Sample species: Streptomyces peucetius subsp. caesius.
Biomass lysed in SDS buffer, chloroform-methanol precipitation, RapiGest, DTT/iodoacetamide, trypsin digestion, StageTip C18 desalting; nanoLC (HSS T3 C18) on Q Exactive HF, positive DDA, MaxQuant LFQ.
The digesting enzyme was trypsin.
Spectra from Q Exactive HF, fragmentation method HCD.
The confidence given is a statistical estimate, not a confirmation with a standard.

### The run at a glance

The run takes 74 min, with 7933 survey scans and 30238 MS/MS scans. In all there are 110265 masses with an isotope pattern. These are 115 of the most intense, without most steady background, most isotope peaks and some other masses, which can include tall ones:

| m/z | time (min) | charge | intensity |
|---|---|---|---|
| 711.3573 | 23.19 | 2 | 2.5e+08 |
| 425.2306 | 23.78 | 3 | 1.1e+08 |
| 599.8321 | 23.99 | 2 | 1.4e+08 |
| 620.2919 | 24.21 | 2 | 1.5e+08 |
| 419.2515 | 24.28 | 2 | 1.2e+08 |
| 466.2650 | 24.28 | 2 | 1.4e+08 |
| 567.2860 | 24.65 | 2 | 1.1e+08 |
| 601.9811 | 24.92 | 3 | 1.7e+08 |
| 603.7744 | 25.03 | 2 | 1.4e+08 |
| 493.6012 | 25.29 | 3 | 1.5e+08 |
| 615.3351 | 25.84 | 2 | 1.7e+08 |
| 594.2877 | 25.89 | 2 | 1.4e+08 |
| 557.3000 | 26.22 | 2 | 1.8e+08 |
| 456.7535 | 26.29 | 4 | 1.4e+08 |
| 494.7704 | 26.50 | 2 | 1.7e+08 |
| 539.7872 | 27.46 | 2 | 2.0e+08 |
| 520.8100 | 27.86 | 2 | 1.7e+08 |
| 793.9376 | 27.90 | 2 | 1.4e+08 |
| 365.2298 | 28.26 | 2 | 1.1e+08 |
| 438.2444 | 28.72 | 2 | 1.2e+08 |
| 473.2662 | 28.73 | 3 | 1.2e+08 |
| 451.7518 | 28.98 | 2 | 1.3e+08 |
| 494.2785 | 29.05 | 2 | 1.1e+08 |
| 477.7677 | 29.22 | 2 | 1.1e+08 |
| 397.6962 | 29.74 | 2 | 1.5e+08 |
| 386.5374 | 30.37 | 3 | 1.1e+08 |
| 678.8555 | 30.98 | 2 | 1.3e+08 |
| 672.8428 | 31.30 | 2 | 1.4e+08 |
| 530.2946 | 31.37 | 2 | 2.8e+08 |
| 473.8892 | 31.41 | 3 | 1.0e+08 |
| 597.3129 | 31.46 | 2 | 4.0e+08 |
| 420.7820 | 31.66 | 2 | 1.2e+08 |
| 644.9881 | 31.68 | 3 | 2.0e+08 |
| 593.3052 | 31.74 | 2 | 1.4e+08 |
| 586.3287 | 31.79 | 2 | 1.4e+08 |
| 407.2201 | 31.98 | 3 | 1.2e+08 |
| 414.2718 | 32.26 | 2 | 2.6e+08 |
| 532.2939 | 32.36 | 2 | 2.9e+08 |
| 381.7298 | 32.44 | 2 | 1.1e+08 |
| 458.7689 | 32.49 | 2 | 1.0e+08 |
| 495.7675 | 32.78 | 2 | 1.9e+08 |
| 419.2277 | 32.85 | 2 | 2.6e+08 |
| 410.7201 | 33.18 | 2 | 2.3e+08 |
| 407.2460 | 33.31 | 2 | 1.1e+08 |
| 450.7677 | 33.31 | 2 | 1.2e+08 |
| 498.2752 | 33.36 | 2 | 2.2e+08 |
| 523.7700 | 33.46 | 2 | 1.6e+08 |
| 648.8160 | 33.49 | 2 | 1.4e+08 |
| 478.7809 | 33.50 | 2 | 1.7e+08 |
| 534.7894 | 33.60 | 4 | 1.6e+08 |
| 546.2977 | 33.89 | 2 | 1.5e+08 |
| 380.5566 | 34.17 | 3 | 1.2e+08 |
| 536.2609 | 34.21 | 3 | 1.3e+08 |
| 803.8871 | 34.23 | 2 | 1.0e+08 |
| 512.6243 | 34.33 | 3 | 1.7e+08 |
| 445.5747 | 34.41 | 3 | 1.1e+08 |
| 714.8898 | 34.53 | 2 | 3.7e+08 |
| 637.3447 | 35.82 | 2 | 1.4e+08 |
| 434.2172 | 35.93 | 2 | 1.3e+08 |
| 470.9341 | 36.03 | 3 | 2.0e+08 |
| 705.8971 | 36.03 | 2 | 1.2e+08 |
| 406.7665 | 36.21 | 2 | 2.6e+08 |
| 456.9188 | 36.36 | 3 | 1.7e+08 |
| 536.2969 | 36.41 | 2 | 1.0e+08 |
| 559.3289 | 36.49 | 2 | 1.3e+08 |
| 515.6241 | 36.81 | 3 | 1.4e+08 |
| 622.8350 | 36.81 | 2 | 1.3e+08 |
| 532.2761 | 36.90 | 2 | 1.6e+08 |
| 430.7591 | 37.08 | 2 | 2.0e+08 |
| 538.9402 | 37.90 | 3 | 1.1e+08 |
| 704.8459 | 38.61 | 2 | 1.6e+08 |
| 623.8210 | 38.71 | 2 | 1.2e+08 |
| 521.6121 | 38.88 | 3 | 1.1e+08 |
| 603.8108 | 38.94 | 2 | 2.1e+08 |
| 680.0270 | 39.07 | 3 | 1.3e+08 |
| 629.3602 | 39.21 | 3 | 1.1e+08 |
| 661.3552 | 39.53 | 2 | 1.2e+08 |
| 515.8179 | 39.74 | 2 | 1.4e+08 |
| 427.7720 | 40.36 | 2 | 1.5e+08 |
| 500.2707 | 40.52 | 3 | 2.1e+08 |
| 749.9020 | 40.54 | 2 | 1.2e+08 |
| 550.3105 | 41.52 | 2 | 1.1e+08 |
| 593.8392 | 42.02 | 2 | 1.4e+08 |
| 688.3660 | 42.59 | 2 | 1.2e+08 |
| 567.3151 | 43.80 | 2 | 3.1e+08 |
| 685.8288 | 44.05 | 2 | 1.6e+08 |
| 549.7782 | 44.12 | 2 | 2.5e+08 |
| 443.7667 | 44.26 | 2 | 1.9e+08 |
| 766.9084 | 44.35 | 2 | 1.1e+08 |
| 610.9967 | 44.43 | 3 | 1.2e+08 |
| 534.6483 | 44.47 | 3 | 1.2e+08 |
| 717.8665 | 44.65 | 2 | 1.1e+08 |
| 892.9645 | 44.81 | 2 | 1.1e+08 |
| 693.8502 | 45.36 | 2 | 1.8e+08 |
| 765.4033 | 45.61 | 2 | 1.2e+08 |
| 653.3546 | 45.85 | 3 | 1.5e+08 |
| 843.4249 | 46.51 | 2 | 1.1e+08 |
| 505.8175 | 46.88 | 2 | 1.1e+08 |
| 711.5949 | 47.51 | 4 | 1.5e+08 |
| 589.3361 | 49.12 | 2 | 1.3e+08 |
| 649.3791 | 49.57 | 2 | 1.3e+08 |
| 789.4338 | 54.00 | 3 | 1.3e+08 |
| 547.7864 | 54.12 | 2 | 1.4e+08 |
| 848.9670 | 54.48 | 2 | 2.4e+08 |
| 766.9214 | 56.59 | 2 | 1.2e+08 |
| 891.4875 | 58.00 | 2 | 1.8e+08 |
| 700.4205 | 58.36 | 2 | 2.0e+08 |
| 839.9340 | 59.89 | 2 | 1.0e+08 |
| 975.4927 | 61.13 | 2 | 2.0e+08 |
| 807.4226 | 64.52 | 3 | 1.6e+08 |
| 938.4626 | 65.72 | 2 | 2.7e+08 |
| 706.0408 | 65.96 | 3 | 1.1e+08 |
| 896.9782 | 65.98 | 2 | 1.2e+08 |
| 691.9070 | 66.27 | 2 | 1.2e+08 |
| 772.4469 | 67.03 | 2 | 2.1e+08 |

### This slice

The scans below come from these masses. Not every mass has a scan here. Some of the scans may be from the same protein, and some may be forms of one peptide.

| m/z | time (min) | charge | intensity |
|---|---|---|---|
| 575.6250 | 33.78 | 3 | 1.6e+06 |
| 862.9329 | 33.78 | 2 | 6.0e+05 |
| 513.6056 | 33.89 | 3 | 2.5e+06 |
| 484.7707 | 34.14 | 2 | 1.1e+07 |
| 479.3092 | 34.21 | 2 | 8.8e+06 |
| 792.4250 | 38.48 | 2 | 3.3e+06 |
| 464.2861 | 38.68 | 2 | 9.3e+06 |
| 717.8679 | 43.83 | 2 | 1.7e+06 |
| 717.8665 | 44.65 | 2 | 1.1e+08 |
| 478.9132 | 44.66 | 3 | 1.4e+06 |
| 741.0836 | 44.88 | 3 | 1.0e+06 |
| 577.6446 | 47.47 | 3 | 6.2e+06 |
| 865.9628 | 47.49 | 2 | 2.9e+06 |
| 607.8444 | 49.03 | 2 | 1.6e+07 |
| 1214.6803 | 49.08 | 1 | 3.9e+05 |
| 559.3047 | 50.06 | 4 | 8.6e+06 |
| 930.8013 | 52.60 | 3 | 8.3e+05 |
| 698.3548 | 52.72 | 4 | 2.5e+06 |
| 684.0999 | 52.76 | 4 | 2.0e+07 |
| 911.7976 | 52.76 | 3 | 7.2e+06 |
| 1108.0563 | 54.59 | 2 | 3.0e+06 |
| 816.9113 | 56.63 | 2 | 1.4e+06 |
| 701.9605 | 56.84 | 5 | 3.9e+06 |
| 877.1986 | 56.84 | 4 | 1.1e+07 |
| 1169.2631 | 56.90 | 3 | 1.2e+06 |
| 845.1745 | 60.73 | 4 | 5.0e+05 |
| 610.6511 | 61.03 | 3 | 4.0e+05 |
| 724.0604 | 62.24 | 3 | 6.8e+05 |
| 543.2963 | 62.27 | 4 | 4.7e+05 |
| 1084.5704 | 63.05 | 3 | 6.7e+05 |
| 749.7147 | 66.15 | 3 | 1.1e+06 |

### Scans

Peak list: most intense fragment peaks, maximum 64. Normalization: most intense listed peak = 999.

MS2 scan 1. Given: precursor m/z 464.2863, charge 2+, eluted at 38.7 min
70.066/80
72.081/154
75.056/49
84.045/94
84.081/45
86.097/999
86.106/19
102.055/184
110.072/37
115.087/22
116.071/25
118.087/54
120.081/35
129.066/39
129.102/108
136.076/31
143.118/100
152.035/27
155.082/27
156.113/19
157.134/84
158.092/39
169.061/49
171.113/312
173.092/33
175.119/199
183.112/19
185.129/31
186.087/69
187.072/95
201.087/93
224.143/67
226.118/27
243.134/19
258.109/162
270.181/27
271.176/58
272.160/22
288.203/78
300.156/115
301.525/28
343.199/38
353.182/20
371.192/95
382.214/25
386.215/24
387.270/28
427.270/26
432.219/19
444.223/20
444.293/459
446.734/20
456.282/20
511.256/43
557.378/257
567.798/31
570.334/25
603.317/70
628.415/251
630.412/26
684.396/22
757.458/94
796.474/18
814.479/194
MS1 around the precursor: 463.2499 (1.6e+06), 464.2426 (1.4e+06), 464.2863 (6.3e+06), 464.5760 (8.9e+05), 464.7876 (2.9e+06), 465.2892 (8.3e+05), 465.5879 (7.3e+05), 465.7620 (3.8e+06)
Possible peptides:
#1 LGEAIGVIR | confident, 99%
Peaks accounted for:
- 72.081: imm V
- 84.045: imm E-H2O
- 86.097: imm L/I
- 102.055: imm E
- 143.118: a(2)
- 157.134: internal AI-CO
- 158.092: y(1)-NH3
- 169.061: internal GE-H2O
- 171.113: b(2)
- 173.092: internal EA-CO
- 175.119: y(1)
- 185.129: internal AI
- 187.072: internal GE
- 201.087: internal EA
- 258.109: internal GEA
- 270.181: internal IGV
- 271.176: y(2)-NH3
- 272.160: a(3)
- 288.203: y(2)
- 300.156: b(3)
- 343.199: a(4)
- 353.182: b(4)-H2O
- 371.192: b(4)
- 387.270: y(3)
- 427.270: y(4)-NH3
- 444.293: y(4)
- 557.378: y(5)
- 628.415: y(6)
- 757.458: y(7)
- 796.474: y(8)-H2O
- 814.479: y(8)

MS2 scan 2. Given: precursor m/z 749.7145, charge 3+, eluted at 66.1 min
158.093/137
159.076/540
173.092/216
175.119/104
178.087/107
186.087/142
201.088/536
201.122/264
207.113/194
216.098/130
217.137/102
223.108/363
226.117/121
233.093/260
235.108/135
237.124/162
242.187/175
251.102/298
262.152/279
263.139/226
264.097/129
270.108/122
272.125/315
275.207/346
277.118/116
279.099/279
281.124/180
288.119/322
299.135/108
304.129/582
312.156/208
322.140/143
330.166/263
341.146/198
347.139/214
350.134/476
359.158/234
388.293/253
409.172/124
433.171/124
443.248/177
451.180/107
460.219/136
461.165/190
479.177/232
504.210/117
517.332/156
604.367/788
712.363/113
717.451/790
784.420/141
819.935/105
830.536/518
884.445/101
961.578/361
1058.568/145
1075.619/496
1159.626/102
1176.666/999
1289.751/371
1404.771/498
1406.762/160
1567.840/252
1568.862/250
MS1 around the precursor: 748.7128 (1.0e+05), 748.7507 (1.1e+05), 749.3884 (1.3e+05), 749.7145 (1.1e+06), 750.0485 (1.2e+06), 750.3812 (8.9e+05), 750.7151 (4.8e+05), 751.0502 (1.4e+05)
Possible peptides:
#1 GTYSAEAYDITNMIISEIKK | confident, 99%
Peaks accounted for:
- 159.076: b(2)
- 173.092: internal AE-CO
- 201.088: internal AE
- 201.122: internal IS
- 207.113: internal AY-CO
- 216.098: internal TN
- 223.108: internal YS-CO
- 233.093: internal YS-H2O
- 235.108: internal AY
- 242.187: internal IK
- 251.102: internal YS
- 270.108: internal SAE-H2O
- 272.125: internal AEA
- 275.207: y(2)
- 279.099: internal YD
- 288.119: internal SAE
- 304.129: b(3)-H2O
- 312.156: internal DIT-H2O
- 322.140: b(3)
- 330.166: internal DIT
- 347.139: internal TNM
- 350.134: internal AYD
- 359.158: internal SAEA
- 388.293: y(3)
- 409.172: b(4)
- 443.248: internal IISE
- 451.180: internal YSAE
- 460.219: internal ITNM
- 479.177: internal EAYD
- 517.332: y(4)
- 604.367: y(5)
- 717.451: y(6)
- 784.420: y(13) 2+
- 819.935: y(14) 2+
- 830.536: y(7)
- 961.578: y(8)
- 1075.619: y(9)
- 1176.666: y(10)
- 1289.751: y(11)
- 1404.771: y(12)
- 1567.840: y(13)

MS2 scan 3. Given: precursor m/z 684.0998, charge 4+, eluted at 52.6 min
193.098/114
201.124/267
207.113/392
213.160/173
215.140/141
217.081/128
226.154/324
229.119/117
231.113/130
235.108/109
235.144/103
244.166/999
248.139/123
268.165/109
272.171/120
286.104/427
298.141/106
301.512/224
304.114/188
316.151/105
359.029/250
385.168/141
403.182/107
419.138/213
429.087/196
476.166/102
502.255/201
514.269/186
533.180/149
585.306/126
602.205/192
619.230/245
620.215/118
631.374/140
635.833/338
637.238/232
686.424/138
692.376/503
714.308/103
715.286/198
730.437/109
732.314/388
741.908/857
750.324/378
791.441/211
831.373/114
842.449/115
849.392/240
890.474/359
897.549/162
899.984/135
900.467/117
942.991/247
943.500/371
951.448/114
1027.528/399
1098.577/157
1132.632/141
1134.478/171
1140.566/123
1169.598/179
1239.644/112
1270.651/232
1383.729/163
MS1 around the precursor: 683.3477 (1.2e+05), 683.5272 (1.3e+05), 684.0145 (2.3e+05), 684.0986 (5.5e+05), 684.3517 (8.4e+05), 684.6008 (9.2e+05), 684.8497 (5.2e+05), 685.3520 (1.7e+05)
Possible peptides:
#1 QFC(cam)GGSLVSDTVVLTAAHC(cam)VTGTKPK | confident, 99%
Peaks accounted for:
- 201.124: internal SL
- 213.160: internal LV
- 215.140: internal LT
- 217.081: internal DT
- 226.154: y(2)-H2O
- 244.166: y(2)
- 248.139: a(2)
- 286.104: internal SDT-H2O
- 298.141: internal DTV-H2O
- 304.114: internal SDT
- 316.151: internal DTV
- 403.182: internal VSDT
- 419.138: b(3)-NH3
- 476.166: b(4)-NH3
- 514.269: y(9) 2+
- 533.180: b(5)-NH3
- 585.306: y(11) 2+
- 619.230: b(6)-H2O
- 620.215: b(6)-NH3
- 631.374: y(6)
- 635.833: y(12) 2+
- 637.238: b(6)
- 692.376: y(13) 2+
- 730.437: y(7)
- 732.314: b(7)-H2O
- 741.908: y(14) 2+
- 750.324: b(7)
- 791.441: y(15) 2+
- 831.373: b(8)-H2O
- 849.392: b(8)
- 890.474: y(8)
- 942.991: y(18) 2+
- 943.500: y(18) 2+ isotope
- 1027.528: y(9)
- 1098.577: y(10)
- 1134.478: b(11)-H2O
- 1169.598: y(11)
- 1270.651: y(12)
- 1383.729: y(13)

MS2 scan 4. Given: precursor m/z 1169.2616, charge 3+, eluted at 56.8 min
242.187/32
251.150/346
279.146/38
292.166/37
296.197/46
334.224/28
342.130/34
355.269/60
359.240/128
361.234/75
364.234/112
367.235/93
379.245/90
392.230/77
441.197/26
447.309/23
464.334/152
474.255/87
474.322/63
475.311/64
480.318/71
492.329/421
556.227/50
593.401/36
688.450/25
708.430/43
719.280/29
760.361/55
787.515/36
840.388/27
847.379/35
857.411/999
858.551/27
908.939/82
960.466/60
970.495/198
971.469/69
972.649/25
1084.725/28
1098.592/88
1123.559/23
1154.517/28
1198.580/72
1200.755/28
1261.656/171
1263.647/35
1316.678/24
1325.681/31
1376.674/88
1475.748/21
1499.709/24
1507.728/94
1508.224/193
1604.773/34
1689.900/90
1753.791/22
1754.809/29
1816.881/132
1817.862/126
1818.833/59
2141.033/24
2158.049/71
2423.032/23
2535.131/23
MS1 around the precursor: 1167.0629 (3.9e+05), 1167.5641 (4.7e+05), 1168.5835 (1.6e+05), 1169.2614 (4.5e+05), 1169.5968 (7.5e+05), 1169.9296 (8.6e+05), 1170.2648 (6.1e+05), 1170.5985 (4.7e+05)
Possible peptides:
#1 KLHIPVVAILDTNC(cam)DPDEVDYKIPGNDDAIR | confident, 99%
From: Small ribosomal subunit protein uS2 (rpsB, A0ABY6ICF2)
Peaks accounted for:
- 242.187: b(2)
- 251.150: internal LH
- 292.166: internal YK
- 296.197: internal PVV
- 342.130: internal PDE
- 359.240: y(3)
- 361.234: b(3)-H2O
- 364.234: internal LHI
- 367.235: internal PVVA
- 379.245: b(3)
- 441.197: internal PDEV
- 464.334: a(4)
- 474.322: b(4)-H2O
- 480.318: internal PVVAI
- 492.329: b(4)
- 556.227: internal PDEVD
- 593.401: internal PVVAIL
- 688.450: b(6)
- 760.361: y(7)
- 787.515: b(7)
- 840.388: y(8)-NH3
- 857.411: y(8)
- 858.551: b(8)
- 908.939: y(16) 2+
- 970.495: y(9)
- 1084.725: b(10)
- 1098.592: y(10)
- 1261.656: y(11)
- 1316.678: b(23)-NH3 2+
- 1376.674: y(12)
- 1475.748: y(13)
- 1507.728: y(27) 2+
- 1508.224: y(27) 2+ isotope
- 1689.900: b(15)
- 1816.881: y(16)
- 2535.131: y(22)

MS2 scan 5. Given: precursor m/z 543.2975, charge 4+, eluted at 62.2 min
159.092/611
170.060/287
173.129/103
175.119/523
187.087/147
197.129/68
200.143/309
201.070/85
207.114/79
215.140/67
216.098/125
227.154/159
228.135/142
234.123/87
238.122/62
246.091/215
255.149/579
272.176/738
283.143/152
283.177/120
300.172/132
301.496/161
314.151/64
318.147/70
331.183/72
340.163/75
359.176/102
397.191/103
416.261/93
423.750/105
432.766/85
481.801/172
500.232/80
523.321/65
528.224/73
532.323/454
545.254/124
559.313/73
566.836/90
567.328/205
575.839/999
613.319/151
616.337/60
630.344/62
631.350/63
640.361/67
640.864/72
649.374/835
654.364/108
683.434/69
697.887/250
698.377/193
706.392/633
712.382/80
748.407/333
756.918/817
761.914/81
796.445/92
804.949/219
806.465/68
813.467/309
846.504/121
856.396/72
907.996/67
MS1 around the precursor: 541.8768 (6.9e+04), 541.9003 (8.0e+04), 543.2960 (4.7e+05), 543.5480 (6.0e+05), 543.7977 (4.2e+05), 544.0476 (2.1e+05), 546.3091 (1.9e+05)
Possible peptides:
#1 WLGGMLTNFSTVYKRLQR | confident, 99%
From: Small ribosomal subunit protein uS2 (rpsB, A0ABY6ICF2)
Peaks accounted for:
- 159.092: imm W
- 175.119: y(1)
- 197.129: internal LT-H2O
- 215.140: internal LT
- 216.098: internal TN
- 228.135: internal LGG
- 246.091: internal GGM
- 272.176: a(2)
- 300.172: b(2)
- 359.176: internal LGGM
- 416.261: y(3)
- 423.750: y(6)-NH3 2+
- 481.801: y(7) 2+
- 523.321: y(8)-H2O 2+
- 532.323: y(8) 2+
- 545.254: b(5)
- 566.836: y(9)-H2O 2+
- 567.328: y(9)-NH3 2+
- 575.839: y(9) 2+
- 640.361: y(10)-H2O 2+
- 640.864: y(10)-NH3 2+
- 649.374: y(10) 2+
- 683.434: y(5)-NH3
- 697.887: y(11)-NH3 2+
- 706.392: y(11) 2+
- 748.407: y(12)-NH3 2+
- 756.918: y(12) 2+
- 804.949: y(13)-NH3 2+
- 813.467: y(13) 2+
- 846.504: y(6)-NH3
- 856.396: b(8)-NH3

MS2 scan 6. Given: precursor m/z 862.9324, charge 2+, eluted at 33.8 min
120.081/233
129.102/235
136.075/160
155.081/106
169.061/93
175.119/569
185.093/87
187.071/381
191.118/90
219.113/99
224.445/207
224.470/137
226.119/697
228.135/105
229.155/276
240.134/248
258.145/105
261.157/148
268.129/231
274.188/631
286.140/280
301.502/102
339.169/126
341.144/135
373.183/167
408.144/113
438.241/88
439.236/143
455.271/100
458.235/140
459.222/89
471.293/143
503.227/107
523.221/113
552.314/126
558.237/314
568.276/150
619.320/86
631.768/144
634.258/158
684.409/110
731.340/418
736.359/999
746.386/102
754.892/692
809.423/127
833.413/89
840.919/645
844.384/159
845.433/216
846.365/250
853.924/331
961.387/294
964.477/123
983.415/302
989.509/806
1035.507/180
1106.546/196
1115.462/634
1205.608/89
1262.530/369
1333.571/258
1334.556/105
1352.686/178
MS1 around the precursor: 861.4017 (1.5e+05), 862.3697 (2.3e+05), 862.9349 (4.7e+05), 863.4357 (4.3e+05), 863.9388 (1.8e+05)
Possible peptides:
#1 TDRFVAAIDQGTTSSR | confident, 99%
Peaks accounted for:
- 120.081: imm F
- 175.119: y(1)
- 373.183: b(3)
- 503.227: b(4)-NH3
- 619.320: b(5)
- 736.359: y(7)
- 746.386: y(14)-NH3 2+
- 754.892: y(14) 2+
- 853.924: precursor-H2O 2+
- 964.477: y(9)
- 989.509: b(9)
- 1035.507: y(10)
- 1106.546: y(11)
- 1205.608: y(12)
- 1352.686: y(13)

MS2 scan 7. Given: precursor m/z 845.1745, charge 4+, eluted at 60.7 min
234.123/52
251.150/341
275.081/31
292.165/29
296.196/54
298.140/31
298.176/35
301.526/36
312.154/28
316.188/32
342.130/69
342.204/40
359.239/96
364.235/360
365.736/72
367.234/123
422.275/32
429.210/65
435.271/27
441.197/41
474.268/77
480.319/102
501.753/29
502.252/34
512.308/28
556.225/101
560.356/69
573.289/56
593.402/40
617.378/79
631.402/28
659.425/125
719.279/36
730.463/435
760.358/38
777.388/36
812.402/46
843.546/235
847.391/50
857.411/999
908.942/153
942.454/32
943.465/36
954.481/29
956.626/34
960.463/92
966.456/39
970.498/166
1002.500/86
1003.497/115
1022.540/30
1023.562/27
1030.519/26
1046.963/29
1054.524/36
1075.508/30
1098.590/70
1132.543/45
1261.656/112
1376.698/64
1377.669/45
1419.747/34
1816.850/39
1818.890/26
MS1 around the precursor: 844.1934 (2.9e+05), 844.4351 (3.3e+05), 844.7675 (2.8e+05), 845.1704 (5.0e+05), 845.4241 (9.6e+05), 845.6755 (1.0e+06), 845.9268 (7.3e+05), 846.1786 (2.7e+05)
Relative to scan 4, this peptide measures about 128.09 Da lighter. Shared peaks include scan 4's y(3), y(7), y(8), y(9), y(10), y(11) and y(16) 2+. Moved by the same mass: that scan's b(3) to 251.150 (b(2) here), b(4) to 364.235 (b(3) here), b(6) to 560.356 (b(5) here), b(7) to 659.425 (b(6) here), b(8) to 730.463 (b(7) here).
Possible peptides:
#1 LHIPVVAILDTNC(cam)DPDEVDYKIPGNDDAIR | confident, 99%
From: Small ribosomal subunit protein uS2 (rpsB, A0ABY6ICF2)
Peaks accounted for:
- 251.150: b(2)
- 275.081: internal NC(cam)
- 292.165: internal YK
- 296.196: internal PVV
- 342.130: internal PDE
- 342.204: internal ILD
- 359.239: y(3)
- 364.235: b(3)
- 365.736: b(7) 2+
- 367.234: internal PVVA
- 422.275: b(8) 2+
- 429.210: y(8) 2+
- 441.197: internal PDEV
- 474.268: y(4)
- 480.319: internal PVVAI
- 556.225: internal PDEVD
- 560.356: b(5)
- 593.402: internal PVVAIL
- 659.425: b(6)
- 730.463: b(7)
- 760.358: y(7)
- 843.546: b(8)
- 857.411: y(8)
- 908.942: y(16) 2+
- 956.626: b(9)
- 966.456: y(17) 2+
- 970.498: y(9)
- 1098.590: y(10)
- 1261.656: y(11)

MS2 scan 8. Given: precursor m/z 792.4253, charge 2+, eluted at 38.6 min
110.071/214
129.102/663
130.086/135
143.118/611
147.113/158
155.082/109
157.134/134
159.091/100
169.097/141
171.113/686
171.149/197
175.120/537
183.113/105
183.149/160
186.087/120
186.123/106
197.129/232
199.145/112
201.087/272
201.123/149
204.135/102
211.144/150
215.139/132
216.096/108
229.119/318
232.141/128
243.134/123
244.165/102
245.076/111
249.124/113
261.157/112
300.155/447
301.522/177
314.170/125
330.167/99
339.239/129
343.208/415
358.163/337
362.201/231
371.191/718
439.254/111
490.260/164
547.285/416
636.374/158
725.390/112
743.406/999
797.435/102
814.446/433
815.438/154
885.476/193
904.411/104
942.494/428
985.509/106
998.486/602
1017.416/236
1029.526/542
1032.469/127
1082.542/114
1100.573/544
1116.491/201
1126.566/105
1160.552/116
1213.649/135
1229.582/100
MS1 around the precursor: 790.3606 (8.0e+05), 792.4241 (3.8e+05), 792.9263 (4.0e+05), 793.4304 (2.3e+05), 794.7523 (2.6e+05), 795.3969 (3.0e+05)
Possible peptides:
#1 GLEAIASGAAPVGGATGGK | confident, 99%
Peaks accounted for:
- 129.102: y(1)-H2O
- 130.086: y(1)-NH3
- 143.118: a(2)
- 147.113: y(1)
- 169.097: internal AP
- 171.113: b(2)
- 186.087: internal GGA
- 186.123: y(2)-H2O
- 197.129: internal PV
- 201.087: internal EA
- 204.135: y(2)
- 215.139: internal LE-CO
- 216.096: internal ASG
- 243.134: internal LE
- 261.157: y(3)
- 300.155: b(3)
- 314.170: internal LEA
- 362.201: y(4)
- 371.191: b(4)
- 490.260: y(6)
- 547.285: y(7)
- 725.390: y(9)-H2O
- 743.406: y(9)
- 814.446: y(10)
- 885.476: y(11)
- 942.494: y(12)
- 1029.526: y(13)
- 1082.542: y(14)-H2O
- 1100.573: y(14)
- 1213.649: y(15)

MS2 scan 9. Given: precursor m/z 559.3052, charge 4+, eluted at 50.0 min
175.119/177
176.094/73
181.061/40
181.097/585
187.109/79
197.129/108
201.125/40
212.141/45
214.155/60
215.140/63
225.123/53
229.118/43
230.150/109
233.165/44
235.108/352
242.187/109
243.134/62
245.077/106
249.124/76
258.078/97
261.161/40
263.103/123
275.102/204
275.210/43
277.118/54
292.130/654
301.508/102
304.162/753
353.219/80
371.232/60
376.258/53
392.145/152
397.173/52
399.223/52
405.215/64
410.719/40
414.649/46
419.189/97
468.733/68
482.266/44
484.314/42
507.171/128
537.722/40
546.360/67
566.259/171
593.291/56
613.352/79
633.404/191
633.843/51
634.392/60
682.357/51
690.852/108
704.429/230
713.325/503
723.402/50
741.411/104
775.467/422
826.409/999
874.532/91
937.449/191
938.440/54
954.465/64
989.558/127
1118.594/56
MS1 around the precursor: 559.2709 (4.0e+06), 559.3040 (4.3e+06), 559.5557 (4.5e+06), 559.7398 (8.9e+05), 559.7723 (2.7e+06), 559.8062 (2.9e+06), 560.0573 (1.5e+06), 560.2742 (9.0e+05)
Possible peptides:
#1 LKELEQIDFEDVAASGLTKK | confident, 99%
From: Small ribosomal subunit protein uS2 (rpsB, A0ABY6ICF2)
Peaks accounted for:
- 242.187: b(2)
- 275.210: y(2)
- 353.219: b(3)-H2O
- 371.232: b(3)
- 376.258: y(3)
- 392.145: internal DFE
- 484.314: b(4)
- 507.171: internal DFED
- 546.360: y(5)
- 613.352: b(5)
- 633.404: y(6)
- 690.852: y(13) 2+
- 704.429: y(7)
- 723.402: b(6)-H2O
- 741.411: b(6)
- 775.467: y(8)
- 874.532: y(9)
- 989.558: y(10)
- 1118.594: y(11)

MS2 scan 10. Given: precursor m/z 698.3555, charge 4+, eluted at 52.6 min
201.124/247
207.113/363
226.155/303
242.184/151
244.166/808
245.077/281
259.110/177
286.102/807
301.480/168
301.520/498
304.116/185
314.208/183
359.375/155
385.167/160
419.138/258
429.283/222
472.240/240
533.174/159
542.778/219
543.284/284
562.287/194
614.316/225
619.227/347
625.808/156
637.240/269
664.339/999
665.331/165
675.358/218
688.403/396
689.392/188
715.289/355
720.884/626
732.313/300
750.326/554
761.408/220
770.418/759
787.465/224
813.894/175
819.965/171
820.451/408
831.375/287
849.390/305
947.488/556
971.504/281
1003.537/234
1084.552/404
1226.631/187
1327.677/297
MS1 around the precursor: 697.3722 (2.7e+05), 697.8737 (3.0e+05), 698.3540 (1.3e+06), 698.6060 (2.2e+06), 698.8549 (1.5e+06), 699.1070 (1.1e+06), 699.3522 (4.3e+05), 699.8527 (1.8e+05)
Compared with scan 3, this peptide measures about 57.02 Da heavier. Recurring here: that scan's b(6), b(7), b(8) and y(2). Shifted by that mass, divided by the ion's charge: that scan's y(6) to 688.403, y(7) to 787.465, y(8) to 947.488, y(9) to 1084.552, y(9) 2+ to 542.778.
Possible peptides:
#1 QFC(cam)GGSLVSDTVVLTAAHC(cam)VTGTK(cam)PK | fairly confident, 90%
Peaks accounted for:
- 201.124: internal SL
- 226.155: y(2)-H2O
- 244.166: y(2)
- 259.110: b(2)-NH3
- 286.102: internal SDT-H2O
- 304.116: internal SDT
- 314.208: internal VLT
- 419.138: b(3)-NH3
- 429.283: y(3)
- 533.174: b(5)-NH3
- 542.778: y(9) 2+
- 543.284: y(9) 2+ isotope
- 619.227: b(6)-H2O
- 637.240: b(6)
- 664.339: y(12) 2+
- 688.403: y(6)
- 720.884: y(13) 2+
- 732.313: b(7)-H2O
- 750.326: b(7)
- 761.408: y(14)-H2O 2+
- 770.418: y(14) 2+
- 787.465: y(7)
- 819.965: y(15) 2+
- 831.375: b(8)-H2O
- 849.390: b(8)
- 947.488: y(8)
- 971.504: y(18) 2+
- 1084.552: y(9)
- 1226.631: y(11)
- 1327.677: y(12)

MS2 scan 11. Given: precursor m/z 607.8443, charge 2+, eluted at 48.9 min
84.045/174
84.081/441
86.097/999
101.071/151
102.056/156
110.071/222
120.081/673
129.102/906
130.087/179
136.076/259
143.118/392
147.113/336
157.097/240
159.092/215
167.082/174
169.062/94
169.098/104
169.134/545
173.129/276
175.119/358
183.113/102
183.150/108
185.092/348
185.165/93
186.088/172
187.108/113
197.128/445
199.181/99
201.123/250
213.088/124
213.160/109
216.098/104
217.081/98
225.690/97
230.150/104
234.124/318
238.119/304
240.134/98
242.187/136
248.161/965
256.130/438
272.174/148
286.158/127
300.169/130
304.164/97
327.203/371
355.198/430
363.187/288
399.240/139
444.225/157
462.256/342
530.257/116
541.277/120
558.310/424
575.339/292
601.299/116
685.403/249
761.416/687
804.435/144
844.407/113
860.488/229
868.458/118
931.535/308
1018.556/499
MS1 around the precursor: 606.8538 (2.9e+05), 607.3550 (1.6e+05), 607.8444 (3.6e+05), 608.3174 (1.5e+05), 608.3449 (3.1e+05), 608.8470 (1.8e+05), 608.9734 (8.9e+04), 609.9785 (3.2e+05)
Possible peptides:
#1 VPSAVWIVDTK | confident, 99%
From: Small ribosomal subunit protein uS2 (rpsB, A0ABY6ICF2)
Peaks accounted for:
- 84.081: imm K-NH3
- 86.097: imm L/I
- 129.102: y(1)-H2O
- 130.087: y(1)-NH3
- 147.113: y(1)
- 157.097: internal PS-CO
- 159.092: imm W
- 167.082: internal PS-H2O
- 169.134: a(2)
- 185.092: internal PS
- 185.165: internal IV-CO
- 197.128: b(2)
- 213.160: internal IV
- 217.081: internal DT
- 230.150: y(2)-H2O
- 238.119: internal PSA-H2O
- 248.161: y(2)
- 256.130: internal PSA
- 272.174: internal WI-CO
- 300.169: internal WI
- 327.203: a(4)
- 355.198: b(4)
- 363.187: y(3)
- 399.240: internal VWI
- 444.225: internal SAVW
- 462.256: y(4)
- 541.277: internal PSAVW
- 558.310: y(10) 2+
- 575.339: y(5)
- 761.416: y(6)
- 860.488: y(7)
- 1018.556: y(9)

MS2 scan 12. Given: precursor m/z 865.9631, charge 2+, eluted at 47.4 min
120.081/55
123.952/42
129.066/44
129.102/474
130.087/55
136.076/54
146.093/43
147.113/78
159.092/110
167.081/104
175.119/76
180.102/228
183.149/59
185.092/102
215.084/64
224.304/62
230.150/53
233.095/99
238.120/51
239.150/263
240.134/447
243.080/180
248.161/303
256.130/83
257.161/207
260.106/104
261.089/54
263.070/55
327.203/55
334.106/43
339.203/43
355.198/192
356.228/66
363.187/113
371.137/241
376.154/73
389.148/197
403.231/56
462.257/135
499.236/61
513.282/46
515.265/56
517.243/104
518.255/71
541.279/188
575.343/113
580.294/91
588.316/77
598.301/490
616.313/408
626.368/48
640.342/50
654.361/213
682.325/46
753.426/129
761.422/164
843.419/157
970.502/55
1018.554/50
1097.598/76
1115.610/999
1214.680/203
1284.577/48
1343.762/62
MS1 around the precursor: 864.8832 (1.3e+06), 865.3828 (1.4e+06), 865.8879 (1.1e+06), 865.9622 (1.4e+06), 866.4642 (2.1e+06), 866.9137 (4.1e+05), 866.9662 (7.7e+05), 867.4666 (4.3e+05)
Against scan 11, the neutral mass is about 516.24 Da heavier. Recurring here: that scan's y(1), y(2), y(3), y(4), y(5), y(6) and y(9).
Possible peptides:
#1 EMQKVPSAVWIVDTK | confident, 99%
From: Small ribosomal subunit protein uS2 (rpsB, A0ABY6ICF2)
Peaks accounted for:
- 129.102: y(1)-H2O
- 130.087: y(1)-NH3
- 147.113: y(1)
- 159.092: imm W
- 167.081: internal PS-H2O
- 185.092: internal PS
- 230.150: y(2)-H2O
- 233.095: a(2)
- 238.120: internal PSA-H2O
- 243.080: b(2)-H2O
- 248.161: y(2)
- 256.130: internal PSA
- 257.161: internal QK
- 260.106: internal MQ
- 261.089: b(2)
- 355.198: internal VPSA
- 356.228: internal QKV
- 363.187: y(3)
- 371.137: b(3)-H2O
- 389.148: b(3)
- 462.257: y(4)
- 499.236: b(4)-H2O
- 517.243: b(4)
- 541.279: internal PSAVW
- 575.343: y(5)
- 588.316: a(5)
- 598.301: b(5)-H2O
- 616.313: b(5)
- 654.361: internal PSAVWI
- 761.422: y(6)
- 970.502: b(9)
- 1018.554: y(9)
- 1097.598: y(10)-H2O
- 1115.610: y(10)
- 1214.680: y(11)

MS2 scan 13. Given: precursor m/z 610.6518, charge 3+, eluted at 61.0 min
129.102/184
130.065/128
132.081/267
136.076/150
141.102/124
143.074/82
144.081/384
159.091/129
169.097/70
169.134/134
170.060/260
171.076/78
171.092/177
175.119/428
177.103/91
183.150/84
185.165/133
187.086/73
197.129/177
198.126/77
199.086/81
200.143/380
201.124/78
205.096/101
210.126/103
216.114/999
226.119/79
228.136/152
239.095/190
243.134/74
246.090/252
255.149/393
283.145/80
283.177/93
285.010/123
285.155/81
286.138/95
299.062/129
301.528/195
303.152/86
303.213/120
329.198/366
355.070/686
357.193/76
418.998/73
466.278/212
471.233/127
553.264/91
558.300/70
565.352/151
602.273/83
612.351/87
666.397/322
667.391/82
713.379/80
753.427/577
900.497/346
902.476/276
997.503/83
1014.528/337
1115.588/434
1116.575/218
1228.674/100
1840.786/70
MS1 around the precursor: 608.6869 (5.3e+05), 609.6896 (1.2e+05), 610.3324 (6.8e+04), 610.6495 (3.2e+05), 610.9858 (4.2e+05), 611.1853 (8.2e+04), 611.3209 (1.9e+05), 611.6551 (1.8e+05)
Possible peptides:
#1 (cam)-WLGGMLTNFSTVYKR | doubtful, 25%
#2 WLGGM(cam)LTNFSTVYKR | doubtful, 20%
From: Small ribosomal subunit protein uS2 (rpsB, A0ABY6ICF2), if the peptide is right
Peaks accounted for, taking the likeliest candidate:
- 136.076: imm Y
- 159.091: imm W
- 175.119: y(1)
- 201.124: internal TV
- 216.114: a(1)
- 228.136: internal LGG
- 246.090: internal GGM
- 283.177: y(4) 2+
- 303.213: y(2)
- 329.198: a(2)
- 357.193: b(2)
- 466.278: y(3)
- 471.233: b(4)
- 558.300: y(9) 2+
- 565.352: y(4)
- 602.273: b(5)
- 666.397: y(5)
- 753.427: y(6)
- 900.497: y(7)
- 997.503: y(8)-NH3
- 1014.528: y(8)
- 1115.588: y(9)
- 1228.674: y(10)

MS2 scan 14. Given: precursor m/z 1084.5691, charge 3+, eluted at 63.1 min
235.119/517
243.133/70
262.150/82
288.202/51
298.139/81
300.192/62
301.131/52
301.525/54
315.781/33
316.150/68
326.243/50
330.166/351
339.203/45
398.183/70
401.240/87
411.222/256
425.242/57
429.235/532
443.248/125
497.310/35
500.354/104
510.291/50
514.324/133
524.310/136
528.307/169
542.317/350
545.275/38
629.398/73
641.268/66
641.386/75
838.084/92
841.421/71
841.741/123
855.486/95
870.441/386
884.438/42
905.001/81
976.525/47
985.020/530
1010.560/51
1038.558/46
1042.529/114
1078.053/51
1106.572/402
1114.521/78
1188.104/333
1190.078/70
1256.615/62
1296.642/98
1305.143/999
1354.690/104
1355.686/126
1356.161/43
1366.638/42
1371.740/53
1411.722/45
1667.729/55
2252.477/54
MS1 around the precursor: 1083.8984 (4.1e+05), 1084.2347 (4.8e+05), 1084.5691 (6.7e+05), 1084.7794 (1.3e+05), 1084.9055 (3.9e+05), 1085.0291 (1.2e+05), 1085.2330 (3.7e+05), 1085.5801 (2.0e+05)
Possible peptides:
#1 IVSELVPHYGADC(cam)PAAVVAMASRPEELVLR with an M+2 precursor | confident, 99%
Peaks accounted for:
- 235.119: internal PH
- 243.133: internal EL
- 288.202: y(2)
- 298.139: internal VSE-H2O
- 300.192: b(3)
- 301.131: internal HY
- 316.150: internal VSE
- 326.243: internal LVL
- 330.166: internal SEL
- 339.203: internal PAAV
- 398.183: internal PHY
- 401.240: a(4)
- 411.222: b(4)-H2O
- 429.235: b(4)
- 500.354: y(4)
- 514.324: a(5)
- 524.310: b(5)-H2O
- 542.317: b(5)
- 629.398: y(5)
- 641.268: internal PHYGAD
- 641.386: b(6)
- 855.486: y(7)
- 905.001: y(17) 2+
- 985.020: y(18) 2+
- 1010.560: a(9)
- 1038.558: b(9)
- 1042.529: y(19) 2+
- 1078.053: y(20) 2+
- 1106.572: y(21) 2+
- 1188.104: y(22) 2+
- 1256.615: y(23) 2+
- 1296.642: y(24)-NH3 2+
- 1305.143: y(24) 2+
- 1354.690: y(25) 2+
- 1371.740: y(12)

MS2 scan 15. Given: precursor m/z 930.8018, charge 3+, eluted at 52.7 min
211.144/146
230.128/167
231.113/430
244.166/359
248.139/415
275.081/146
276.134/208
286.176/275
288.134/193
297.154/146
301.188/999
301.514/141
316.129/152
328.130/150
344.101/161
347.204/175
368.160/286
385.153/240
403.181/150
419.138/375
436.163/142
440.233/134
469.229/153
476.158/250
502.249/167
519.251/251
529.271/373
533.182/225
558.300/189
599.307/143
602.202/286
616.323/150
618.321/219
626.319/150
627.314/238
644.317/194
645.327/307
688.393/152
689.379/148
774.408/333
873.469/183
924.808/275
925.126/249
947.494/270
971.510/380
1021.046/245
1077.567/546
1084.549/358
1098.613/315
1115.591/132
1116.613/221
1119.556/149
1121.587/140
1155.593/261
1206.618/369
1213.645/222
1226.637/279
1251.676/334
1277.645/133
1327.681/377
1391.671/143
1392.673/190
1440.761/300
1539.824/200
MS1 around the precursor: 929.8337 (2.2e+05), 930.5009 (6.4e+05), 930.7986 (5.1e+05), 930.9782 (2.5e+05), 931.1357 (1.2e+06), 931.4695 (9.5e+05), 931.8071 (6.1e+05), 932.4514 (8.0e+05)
The same neutral mass as scan 10, in a different charge state and at about the same time. The peaks in common include that scan's y(2), y(6), y(8), y(9), y(11), y(12) and y(18) 2+.
Possible peptides:
#1 QFC(cam)GGSLVSDTVVLTAAHC(cam)VTGTK(cam)PK | leaning, 65%
#2 QFC(cam)GGSLVSDTVVLTAAHC(cam)VTGTKPK(cam) | doubtful, 5%
Peaks accounted for, taking the likeliest candidate:
- 244.166: y(2)
- 248.139: a(2)
- 275.081: internal C(cam)GG
- 276.134: b(2)
- 286.176: internal LTA
- 403.181: internal VSDT
- 419.138: b(3)-NH3
- 436.163: b(3)
- 476.158: b(4)-NH3
- 533.182: b(5)-NH3
- 688.393: y(6)
- 924.808: precursor-H2O 3+
- 925.126: precursor-NH3 3+
- 947.494: y(8)
- 971.510: y(18) 2+
- 1021.046: y(19) 2+
- 1077.567: y(20) 2+
- 1084.549: y(9)
- 1155.593: y(10)
- 1226.637: y(11)
- 1327.681: y(12)
- 1440.761: y(13)
- 1539.824: y(14)

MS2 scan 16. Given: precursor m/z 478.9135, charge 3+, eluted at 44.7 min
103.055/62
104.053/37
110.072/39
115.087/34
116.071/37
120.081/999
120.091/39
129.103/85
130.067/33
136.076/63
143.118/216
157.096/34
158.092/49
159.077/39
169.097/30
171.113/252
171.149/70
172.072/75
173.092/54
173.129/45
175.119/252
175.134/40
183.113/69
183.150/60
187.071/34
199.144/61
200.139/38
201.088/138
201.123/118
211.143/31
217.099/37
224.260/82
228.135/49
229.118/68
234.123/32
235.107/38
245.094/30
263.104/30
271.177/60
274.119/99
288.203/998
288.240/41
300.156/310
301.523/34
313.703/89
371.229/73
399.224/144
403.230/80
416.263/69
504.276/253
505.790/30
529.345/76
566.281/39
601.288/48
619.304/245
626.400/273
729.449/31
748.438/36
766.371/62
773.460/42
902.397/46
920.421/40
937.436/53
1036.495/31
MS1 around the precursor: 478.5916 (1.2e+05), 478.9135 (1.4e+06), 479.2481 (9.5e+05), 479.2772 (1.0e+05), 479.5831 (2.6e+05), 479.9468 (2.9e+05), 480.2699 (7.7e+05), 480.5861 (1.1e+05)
Possible peptides:
#1 VAEVVGNFDTDLR | confident, 99%
Peaks accounted for:
- 120.081: imm F
- 129.103: internal VG-CO
- 143.118: a(2)
- 157.096: internal VG
- 158.092: y(1)-NH3
- 171.113: b(2)
- 171.149: internal VV-CO
- 172.072: internal GN
- 173.092: internal AE-CO
- 175.119: y(1)
- 199.144: internal VV
- 201.088: internal AE
- 201.123: internal EV-CO
- 229.118: internal EV
- 235.107: internal FD-CO
- 263.104: internal FD
- 271.177: y(2)-NH3
- 288.203: y(2)
- 300.156: b(3)
- 371.229: a(4)
- 399.224: b(4)
- 403.230: y(3)
- 504.276: y(4)
- 601.288: y(5)-H2O
- 619.304: y(5)
- 766.371: y(6)
- 937.436: y(8)

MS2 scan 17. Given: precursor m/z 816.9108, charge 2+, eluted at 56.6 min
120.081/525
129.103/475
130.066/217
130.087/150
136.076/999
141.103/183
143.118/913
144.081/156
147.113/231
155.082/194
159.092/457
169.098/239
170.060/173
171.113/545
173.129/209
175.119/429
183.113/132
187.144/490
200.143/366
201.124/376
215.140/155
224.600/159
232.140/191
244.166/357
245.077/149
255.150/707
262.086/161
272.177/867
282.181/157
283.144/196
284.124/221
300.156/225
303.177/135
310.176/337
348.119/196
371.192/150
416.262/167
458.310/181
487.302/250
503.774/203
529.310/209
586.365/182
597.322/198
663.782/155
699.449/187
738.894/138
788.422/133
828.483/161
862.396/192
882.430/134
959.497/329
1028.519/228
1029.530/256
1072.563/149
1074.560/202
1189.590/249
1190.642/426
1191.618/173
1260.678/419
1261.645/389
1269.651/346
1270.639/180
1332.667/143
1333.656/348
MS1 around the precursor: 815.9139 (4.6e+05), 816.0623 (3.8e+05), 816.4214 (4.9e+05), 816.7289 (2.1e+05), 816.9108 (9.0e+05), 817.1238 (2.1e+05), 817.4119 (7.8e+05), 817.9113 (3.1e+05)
Possible peptides:
#1 WLGGM(ox)LTNFSTVYK | fairly confident, 90%
From: Small ribosomal subunit protein uS2 (rpsB, A0ABY6ICF2)
Peaks accounted for:
- 120.081: imm F
- 129.103: y(1)-H2O
- 130.087: y(1)-NH3
- 136.076: imm Y
- 147.113: y(1)
- 159.092: imm W
- 262.086: internal GGM(ox)
- 272.177: a(2)
- 310.176: y(2)
- 597.322: y(5)
- 959.497: y(8)
- 1072.563: y(9)
- 1269.651: y(12)-CH4SO
- 1333.656: y(12)

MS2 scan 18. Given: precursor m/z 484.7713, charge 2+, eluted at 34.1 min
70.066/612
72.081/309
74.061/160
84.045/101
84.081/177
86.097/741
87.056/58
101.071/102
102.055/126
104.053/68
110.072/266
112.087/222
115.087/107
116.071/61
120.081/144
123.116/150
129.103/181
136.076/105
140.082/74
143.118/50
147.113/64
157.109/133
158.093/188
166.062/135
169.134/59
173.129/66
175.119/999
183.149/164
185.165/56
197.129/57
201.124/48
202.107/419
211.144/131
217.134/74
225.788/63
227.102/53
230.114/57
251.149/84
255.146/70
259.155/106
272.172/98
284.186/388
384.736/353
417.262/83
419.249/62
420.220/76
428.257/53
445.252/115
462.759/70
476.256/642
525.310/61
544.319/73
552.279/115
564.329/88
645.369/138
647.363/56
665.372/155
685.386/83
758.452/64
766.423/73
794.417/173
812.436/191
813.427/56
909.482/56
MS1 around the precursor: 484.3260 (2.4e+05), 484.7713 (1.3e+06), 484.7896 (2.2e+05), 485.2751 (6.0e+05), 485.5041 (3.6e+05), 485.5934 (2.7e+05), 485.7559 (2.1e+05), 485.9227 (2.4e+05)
Possible peptides:
#1 RFIFTER | confident, 99%
From: Small ribosomal subunit protein uS2 (rpsB, A0ABY6ICF2)
Peaks accounted for:
- 74.061: imm T
- 84.045: imm E-H2O
- 86.097: imm L/I
- 102.055: imm E
- 112.087: imm R-NH3
- 120.081: imm F
- 157.109: y(1)-H2O
- 158.093: y(1)-NH3
- 175.119: y(1)
- 417.262: b(3)
- 476.256: precursor-NH3 2+
- 552.279: y(4)
- 564.329: b(4)
- 647.363: b(5)-H2O
- 665.372: b(5)
- 766.423: a(6)
- 794.417: b(6)
- 812.436: y(6)

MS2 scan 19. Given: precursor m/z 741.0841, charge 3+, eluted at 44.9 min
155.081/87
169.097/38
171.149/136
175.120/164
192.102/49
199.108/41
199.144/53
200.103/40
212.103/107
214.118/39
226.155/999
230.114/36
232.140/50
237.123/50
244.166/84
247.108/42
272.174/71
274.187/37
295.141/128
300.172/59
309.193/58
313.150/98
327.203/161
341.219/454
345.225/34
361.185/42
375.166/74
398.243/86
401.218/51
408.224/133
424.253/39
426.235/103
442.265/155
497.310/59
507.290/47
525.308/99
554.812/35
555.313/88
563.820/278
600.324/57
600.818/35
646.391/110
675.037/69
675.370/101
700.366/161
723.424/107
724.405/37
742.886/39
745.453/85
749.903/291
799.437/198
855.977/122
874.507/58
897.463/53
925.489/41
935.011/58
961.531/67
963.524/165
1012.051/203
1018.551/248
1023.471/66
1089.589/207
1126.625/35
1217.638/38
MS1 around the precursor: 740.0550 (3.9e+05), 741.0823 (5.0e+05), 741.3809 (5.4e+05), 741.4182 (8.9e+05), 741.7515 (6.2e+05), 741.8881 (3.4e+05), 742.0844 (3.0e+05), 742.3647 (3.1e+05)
Possible peptides:
#1 VVPGGTLVVSADQPGAVELTRR | fairly confident, 90%
Peaks accounted for:
- 171.149: a(2)
- 175.120: y(1)
- 199.144: b(2)
- 212.103: internal PGG
- 313.150: internal PGGT
- 426.235: internal PGGTL
- 554.812: y(10)-H2O 2+
- 555.313: y(10)-NH3 2+
- 563.820: y(10) 2+
- 675.037: y(20) 3+
- 675.370: y(20) 3+ isotope
- 700.366: y(13) 2+
- 749.903: y(14) 2+
- 799.437: y(15) 2+
- 855.977: y(16) 2+
- 935.011: y(18) 2+
- 963.524: y(19) 2+
- 1012.051: y(20) 2+
- 1126.625: y(10)
Further peaks fit a co-eluting peptide: YTQAGSEVSTLLGR, charge 2, m/z 741.39; its peaks: y(2) 232.140, y(3) 345.225, y(6) 646.391, y(7) 745.453, y(9) 961.531, y(10) 1018.551, y(11) 1089.589

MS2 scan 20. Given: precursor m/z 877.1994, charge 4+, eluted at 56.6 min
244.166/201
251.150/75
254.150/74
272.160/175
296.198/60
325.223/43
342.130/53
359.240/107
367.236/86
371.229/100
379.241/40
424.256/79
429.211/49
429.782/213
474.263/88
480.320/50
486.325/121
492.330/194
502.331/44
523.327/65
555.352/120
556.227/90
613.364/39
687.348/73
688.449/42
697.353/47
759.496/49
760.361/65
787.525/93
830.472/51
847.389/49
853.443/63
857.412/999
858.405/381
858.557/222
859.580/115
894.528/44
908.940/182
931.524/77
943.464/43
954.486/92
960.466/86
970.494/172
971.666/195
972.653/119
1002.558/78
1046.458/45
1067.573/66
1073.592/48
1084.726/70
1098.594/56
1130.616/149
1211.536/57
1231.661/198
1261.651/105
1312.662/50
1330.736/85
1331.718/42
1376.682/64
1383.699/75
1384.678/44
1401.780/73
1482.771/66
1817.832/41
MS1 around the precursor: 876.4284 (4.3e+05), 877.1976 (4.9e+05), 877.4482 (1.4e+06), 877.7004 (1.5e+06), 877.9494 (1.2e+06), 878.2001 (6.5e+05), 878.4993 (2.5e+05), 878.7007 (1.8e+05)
Same neutral mass as scan 4, in a different charge state and at about the same time. Recurring here: that scan's y(3), y(7), y(8), y(9), y(10), y(11), y(12) and y(16) 2+.
Possible peptides:
#1 KLHIPVVAILDTNC(cam)DPDEVDYKIPGNDDAIR | confident, 99%
From: Small ribosomal subunit protein uS2 (rpsB, A0ABY6ICF2)
Peaks accounted for:
- 251.150: internal LH
- 296.198: internal PVV
- 342.130: internal PDE
- 359.240: y(3)
- 367.236: internal PVVA
- 379.241: b(3)
- 429.211: y(8) 2+
- 429.782: b(8) 2+
- 474.263: y(4)
- 480.320: internal PVVAI
- 486.325: b(9) 2+
- 492.330: b(4)
- 556.227: internal PDEVD
- 688.449: b(6)
- 760.361: y(7)
- 787.525: b(7)
- 857.412: y(8)
- 858.557: b(8)
- 908.940: y(16) 2+
- 970.494: y(9)
- 1046.458: y(18) 2+
- 1084.726: b(10)
- 1098.594: y(10)
- 1211.536: y(21) 2+
- 1261.651: y(11)
- 1376.682: y(12)

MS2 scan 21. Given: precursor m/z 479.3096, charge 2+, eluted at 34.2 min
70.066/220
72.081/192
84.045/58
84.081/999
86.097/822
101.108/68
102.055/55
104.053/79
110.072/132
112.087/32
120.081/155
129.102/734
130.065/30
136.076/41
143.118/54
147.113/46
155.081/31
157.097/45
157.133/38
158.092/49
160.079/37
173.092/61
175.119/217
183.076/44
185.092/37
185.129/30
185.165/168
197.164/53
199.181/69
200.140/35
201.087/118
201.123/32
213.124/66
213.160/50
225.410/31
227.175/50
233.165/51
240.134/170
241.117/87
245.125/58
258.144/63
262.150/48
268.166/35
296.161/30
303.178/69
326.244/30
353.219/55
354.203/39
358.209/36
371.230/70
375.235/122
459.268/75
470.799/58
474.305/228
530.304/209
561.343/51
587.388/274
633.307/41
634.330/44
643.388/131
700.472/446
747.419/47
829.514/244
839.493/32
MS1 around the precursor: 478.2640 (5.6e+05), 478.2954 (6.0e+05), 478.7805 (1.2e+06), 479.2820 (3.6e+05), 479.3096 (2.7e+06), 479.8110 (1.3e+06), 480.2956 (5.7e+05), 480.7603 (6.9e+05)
Possible peptides:
#1 KELLVLSR | confident, 99%
From: Small ribosomal subunit protein uS2 (rpsB, A0ABY6ICF2)
Peaks accounted for:
- 72.081: imm V
- 84.045: imm E-H2O
- 84.081: imm K-NH3
- 86.097: imm L/I
- 101.108: a(1)
- 102.055: imm E
- 112.087: imm R-NH3
- 158.092: y(1)-NH3
- 175.119: y(1)
- 185.165: internal LV-CO
- 199.181: internal LL-CO
- 201.123: internal LS
- 213.160: internal LV
- 227.175: internal LL
- 240.134: b(2)-H2O
- 241.117: b(2)-NH3
- 245.125: y(2)-NH3
- 258.144: b(2)
- 262.150: y(2)
- 326.244: internal LLV
- 353.219: b(3)-H2O
- 354.203: b(3)-NH3
- 358.209: y(3)-NH3
- 371.230: b(3)
- 375.235: y(3)
- 470.799: precursor-NH3 2+
- 474.305: y(4)
- 587.388: y(5)
- 700.472: y(6)
- 829.514: y(7)

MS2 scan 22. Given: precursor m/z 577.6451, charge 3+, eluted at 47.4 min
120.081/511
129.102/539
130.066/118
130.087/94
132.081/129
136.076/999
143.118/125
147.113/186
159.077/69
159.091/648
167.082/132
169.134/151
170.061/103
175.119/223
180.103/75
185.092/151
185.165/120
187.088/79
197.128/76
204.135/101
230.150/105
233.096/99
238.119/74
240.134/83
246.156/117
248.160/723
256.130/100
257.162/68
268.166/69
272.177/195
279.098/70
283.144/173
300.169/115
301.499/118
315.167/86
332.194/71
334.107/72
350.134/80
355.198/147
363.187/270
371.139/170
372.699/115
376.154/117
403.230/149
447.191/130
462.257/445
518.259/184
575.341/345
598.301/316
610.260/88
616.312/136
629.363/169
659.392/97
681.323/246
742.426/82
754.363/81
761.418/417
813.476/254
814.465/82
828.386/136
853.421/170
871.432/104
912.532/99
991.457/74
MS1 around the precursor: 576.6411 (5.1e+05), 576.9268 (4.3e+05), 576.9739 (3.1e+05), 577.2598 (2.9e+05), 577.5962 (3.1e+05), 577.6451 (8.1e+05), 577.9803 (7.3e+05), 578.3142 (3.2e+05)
Same neutral mass as scan 12, in a different charge state and at about the same time. Recurring here: that scan's b(5), y(1), y(2), y(3), y(4), y(5) and y(6).
Possible peptides:
#1 EMQKVPSAVWIVDTK | confident, 99%
From: Small ribosomal subunit protein uS2 (rpsB, A0ABY6ICF2)
Peaks accounted for:
- 129.102: y(1)-H2O
- 130.087: y(1)-NH3
- 147.113: y(1)
- 159.091: imm W
- 230.150: y(2)-H2O
- 233.096: a(2)
- 238.119: internal PSA-H2O
- 248.160: y(2)
- 256.130: internal PSA
- 355.198: internal VPSA
- 363.187: y(3)
- 371.139: b(3)-H2O
- 372.699: y(6)-NH3 2+
- 462.257: y(4)
- 575.341: y(5)
- 598.301: b(5)-H2O
- 616.312: b(5)
- 761.418: y(6)
- 853.421: b(8)-H2O
- 871.432: b(8)
Further peaks fit a co-eluting peptide: LM(ox)DAYQYFYDAQGK, charge 3, m/z 576.93; its peaks: y(2) 204.135, y(3) 332.194, b(3) 376.154, y(4) 403.230, b(4) 447.191, y(5) 518.259, y(6) 681.323, y(7) 828.386, y(8) 991.457

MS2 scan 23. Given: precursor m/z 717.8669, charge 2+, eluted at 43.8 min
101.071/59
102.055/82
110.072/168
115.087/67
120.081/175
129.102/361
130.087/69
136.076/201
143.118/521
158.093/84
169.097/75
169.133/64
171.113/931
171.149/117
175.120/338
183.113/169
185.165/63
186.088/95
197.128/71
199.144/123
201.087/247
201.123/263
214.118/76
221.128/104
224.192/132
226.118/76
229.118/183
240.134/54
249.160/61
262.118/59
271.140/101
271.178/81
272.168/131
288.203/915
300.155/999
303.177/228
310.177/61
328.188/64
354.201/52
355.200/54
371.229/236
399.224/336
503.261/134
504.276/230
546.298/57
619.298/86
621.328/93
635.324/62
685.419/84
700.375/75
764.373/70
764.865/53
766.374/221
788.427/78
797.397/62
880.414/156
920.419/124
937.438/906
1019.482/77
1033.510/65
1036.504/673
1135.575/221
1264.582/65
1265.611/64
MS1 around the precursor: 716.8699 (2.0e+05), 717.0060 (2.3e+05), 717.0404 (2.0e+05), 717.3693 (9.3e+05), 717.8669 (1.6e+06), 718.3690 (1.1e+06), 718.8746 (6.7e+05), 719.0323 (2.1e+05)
The same neutral mass as scan 16, in a different charge state. Shared peaks include scan 16's b(2), b(3), b(4), y(1), y(2), y(4), y(6) and y(8).
Possible peptides:
#1 VAEVVGNFDTDLR | confident, 99%
Peaks accounted for:
- 102.055: imm E
- 120.081: imm F
- 143.118: a(2)
- 158.093: y(1)-NH3
- 171.113: b(2)
- 171.149: internal VV-CO
- 175.120: y(1)
- 199.144: internal VV
- 201.087: internal AE
- 201.123: internal EV-CO
- 229.118: internal EV
- 262.118: internal NF
- 271.140: internal VGN
- 271.178: y(2)-NH3
- 288.203: y(2)
- 300.155: b(3)
- 310.177: internal EVV-H2O
- 328.188: internal EVV
- 371.229: a(4)
- 399.224: b(4)
- 504.276: y(4)
- 766.374: y(6)
- 880.414: y(7)
- 920.419: y(8)-NH3
- 937.438: y(8)
- 1019.482: y(9)-NH3
- 1036.504: y(9)
- 1135.575: y(10)

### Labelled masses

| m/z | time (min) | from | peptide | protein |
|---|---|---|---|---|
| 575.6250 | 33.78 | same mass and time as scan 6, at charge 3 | TDRFVAAIDQGTTSSR | - |
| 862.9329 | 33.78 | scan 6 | TDRFVAAIDQGTTSSR | - |
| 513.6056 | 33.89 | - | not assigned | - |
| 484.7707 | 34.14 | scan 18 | RFIFTER | rpsB |
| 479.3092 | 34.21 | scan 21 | KELLVLSR | rpsB |
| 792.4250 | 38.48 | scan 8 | GLEAIASGAAPVGGATGGK | - |
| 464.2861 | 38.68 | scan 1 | LGEAIGVIR | - |
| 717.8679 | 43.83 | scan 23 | VAEVVGNFDTDLR | - |
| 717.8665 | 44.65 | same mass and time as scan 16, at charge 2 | VAEVVGNFDTDLR | - |
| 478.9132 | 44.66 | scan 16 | VAEVVGNFDTDLR | - |
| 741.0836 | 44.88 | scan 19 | VVPGGTLVVSADQPGAVELTRR | - |
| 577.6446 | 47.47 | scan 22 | EMQKVPSAVWIVDTK | rpsB |
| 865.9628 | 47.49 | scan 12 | EMQKVPSAVWIVDTK | rpsB |
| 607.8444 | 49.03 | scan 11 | VPSAVWIVDTK | rpsB |
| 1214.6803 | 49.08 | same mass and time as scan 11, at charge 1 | VPSAVWIVDTK | rpsB |
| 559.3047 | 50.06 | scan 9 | LKELEQIDFEDVAASGLTKK | rpsB |
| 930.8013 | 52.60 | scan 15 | QFC(cam)GGSLVSDTVVLTAAHC(cam)VTGTK(cam)PK (uncertain) | - |
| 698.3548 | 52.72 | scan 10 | QFC(cam)GGSLVSDTVVLTAAHC(cam)VTGTK(cam)PK | - |
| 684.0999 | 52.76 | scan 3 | QFC(cam)GGSLVSDTVVLTAAHC(cam)VTGTKPK | - |
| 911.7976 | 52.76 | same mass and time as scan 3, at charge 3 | QFC(cam)GGSLVSDTVVLTAAHC(cam)VTGTKPK | - |
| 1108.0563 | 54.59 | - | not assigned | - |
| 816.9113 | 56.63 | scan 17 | WLGGM(ox)LTNFSTVYK | rpsB |
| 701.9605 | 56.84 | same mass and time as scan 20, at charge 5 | KLHIPVVAILDTNC(cam)DPDEVDYKIPGNDDAIR | rpsB |
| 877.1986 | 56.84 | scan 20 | KLHIPVVAILDTNC(cam)DPDEVDYKIPGNDDAIR | rpsB |
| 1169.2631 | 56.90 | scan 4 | KLHIPVVAILDTNC(cam)DPDEVDYKIPGNDDAIR | rpsB |
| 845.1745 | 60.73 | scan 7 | LHIPVVAILDTNC(cam)DPDEVDYKIPGNDDAIR | rpsB |
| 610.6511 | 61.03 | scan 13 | (cam)-WLGGMLTNFSTVYKR (only a guess) | rpsB, if the peptide is right |
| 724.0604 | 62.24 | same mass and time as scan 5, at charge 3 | WLGGMLTNFSTVYKRLQR | rpsB |
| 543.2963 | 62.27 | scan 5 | WLGGMLTNFSTVYKRLQR | rpsB |
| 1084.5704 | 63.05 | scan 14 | IVSELVPHYGADC(cam)PAAVVAMASRPEELVLR with an M+2 precursor | - |
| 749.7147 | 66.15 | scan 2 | GTYSAEAYDITNMIISEIKK | - |

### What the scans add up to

- Scans 4, 5, 7, 9, 11, 12, 17, 18, 20, 21 and 22: 9 peptides of Small ribosomal subunit protein uS2 (rpsB, A0ABY6ICF2). These scans cover residues 29-35, 96-140, 154-168 and 179-209 of its 300 residues. Scan 13 may belong here too.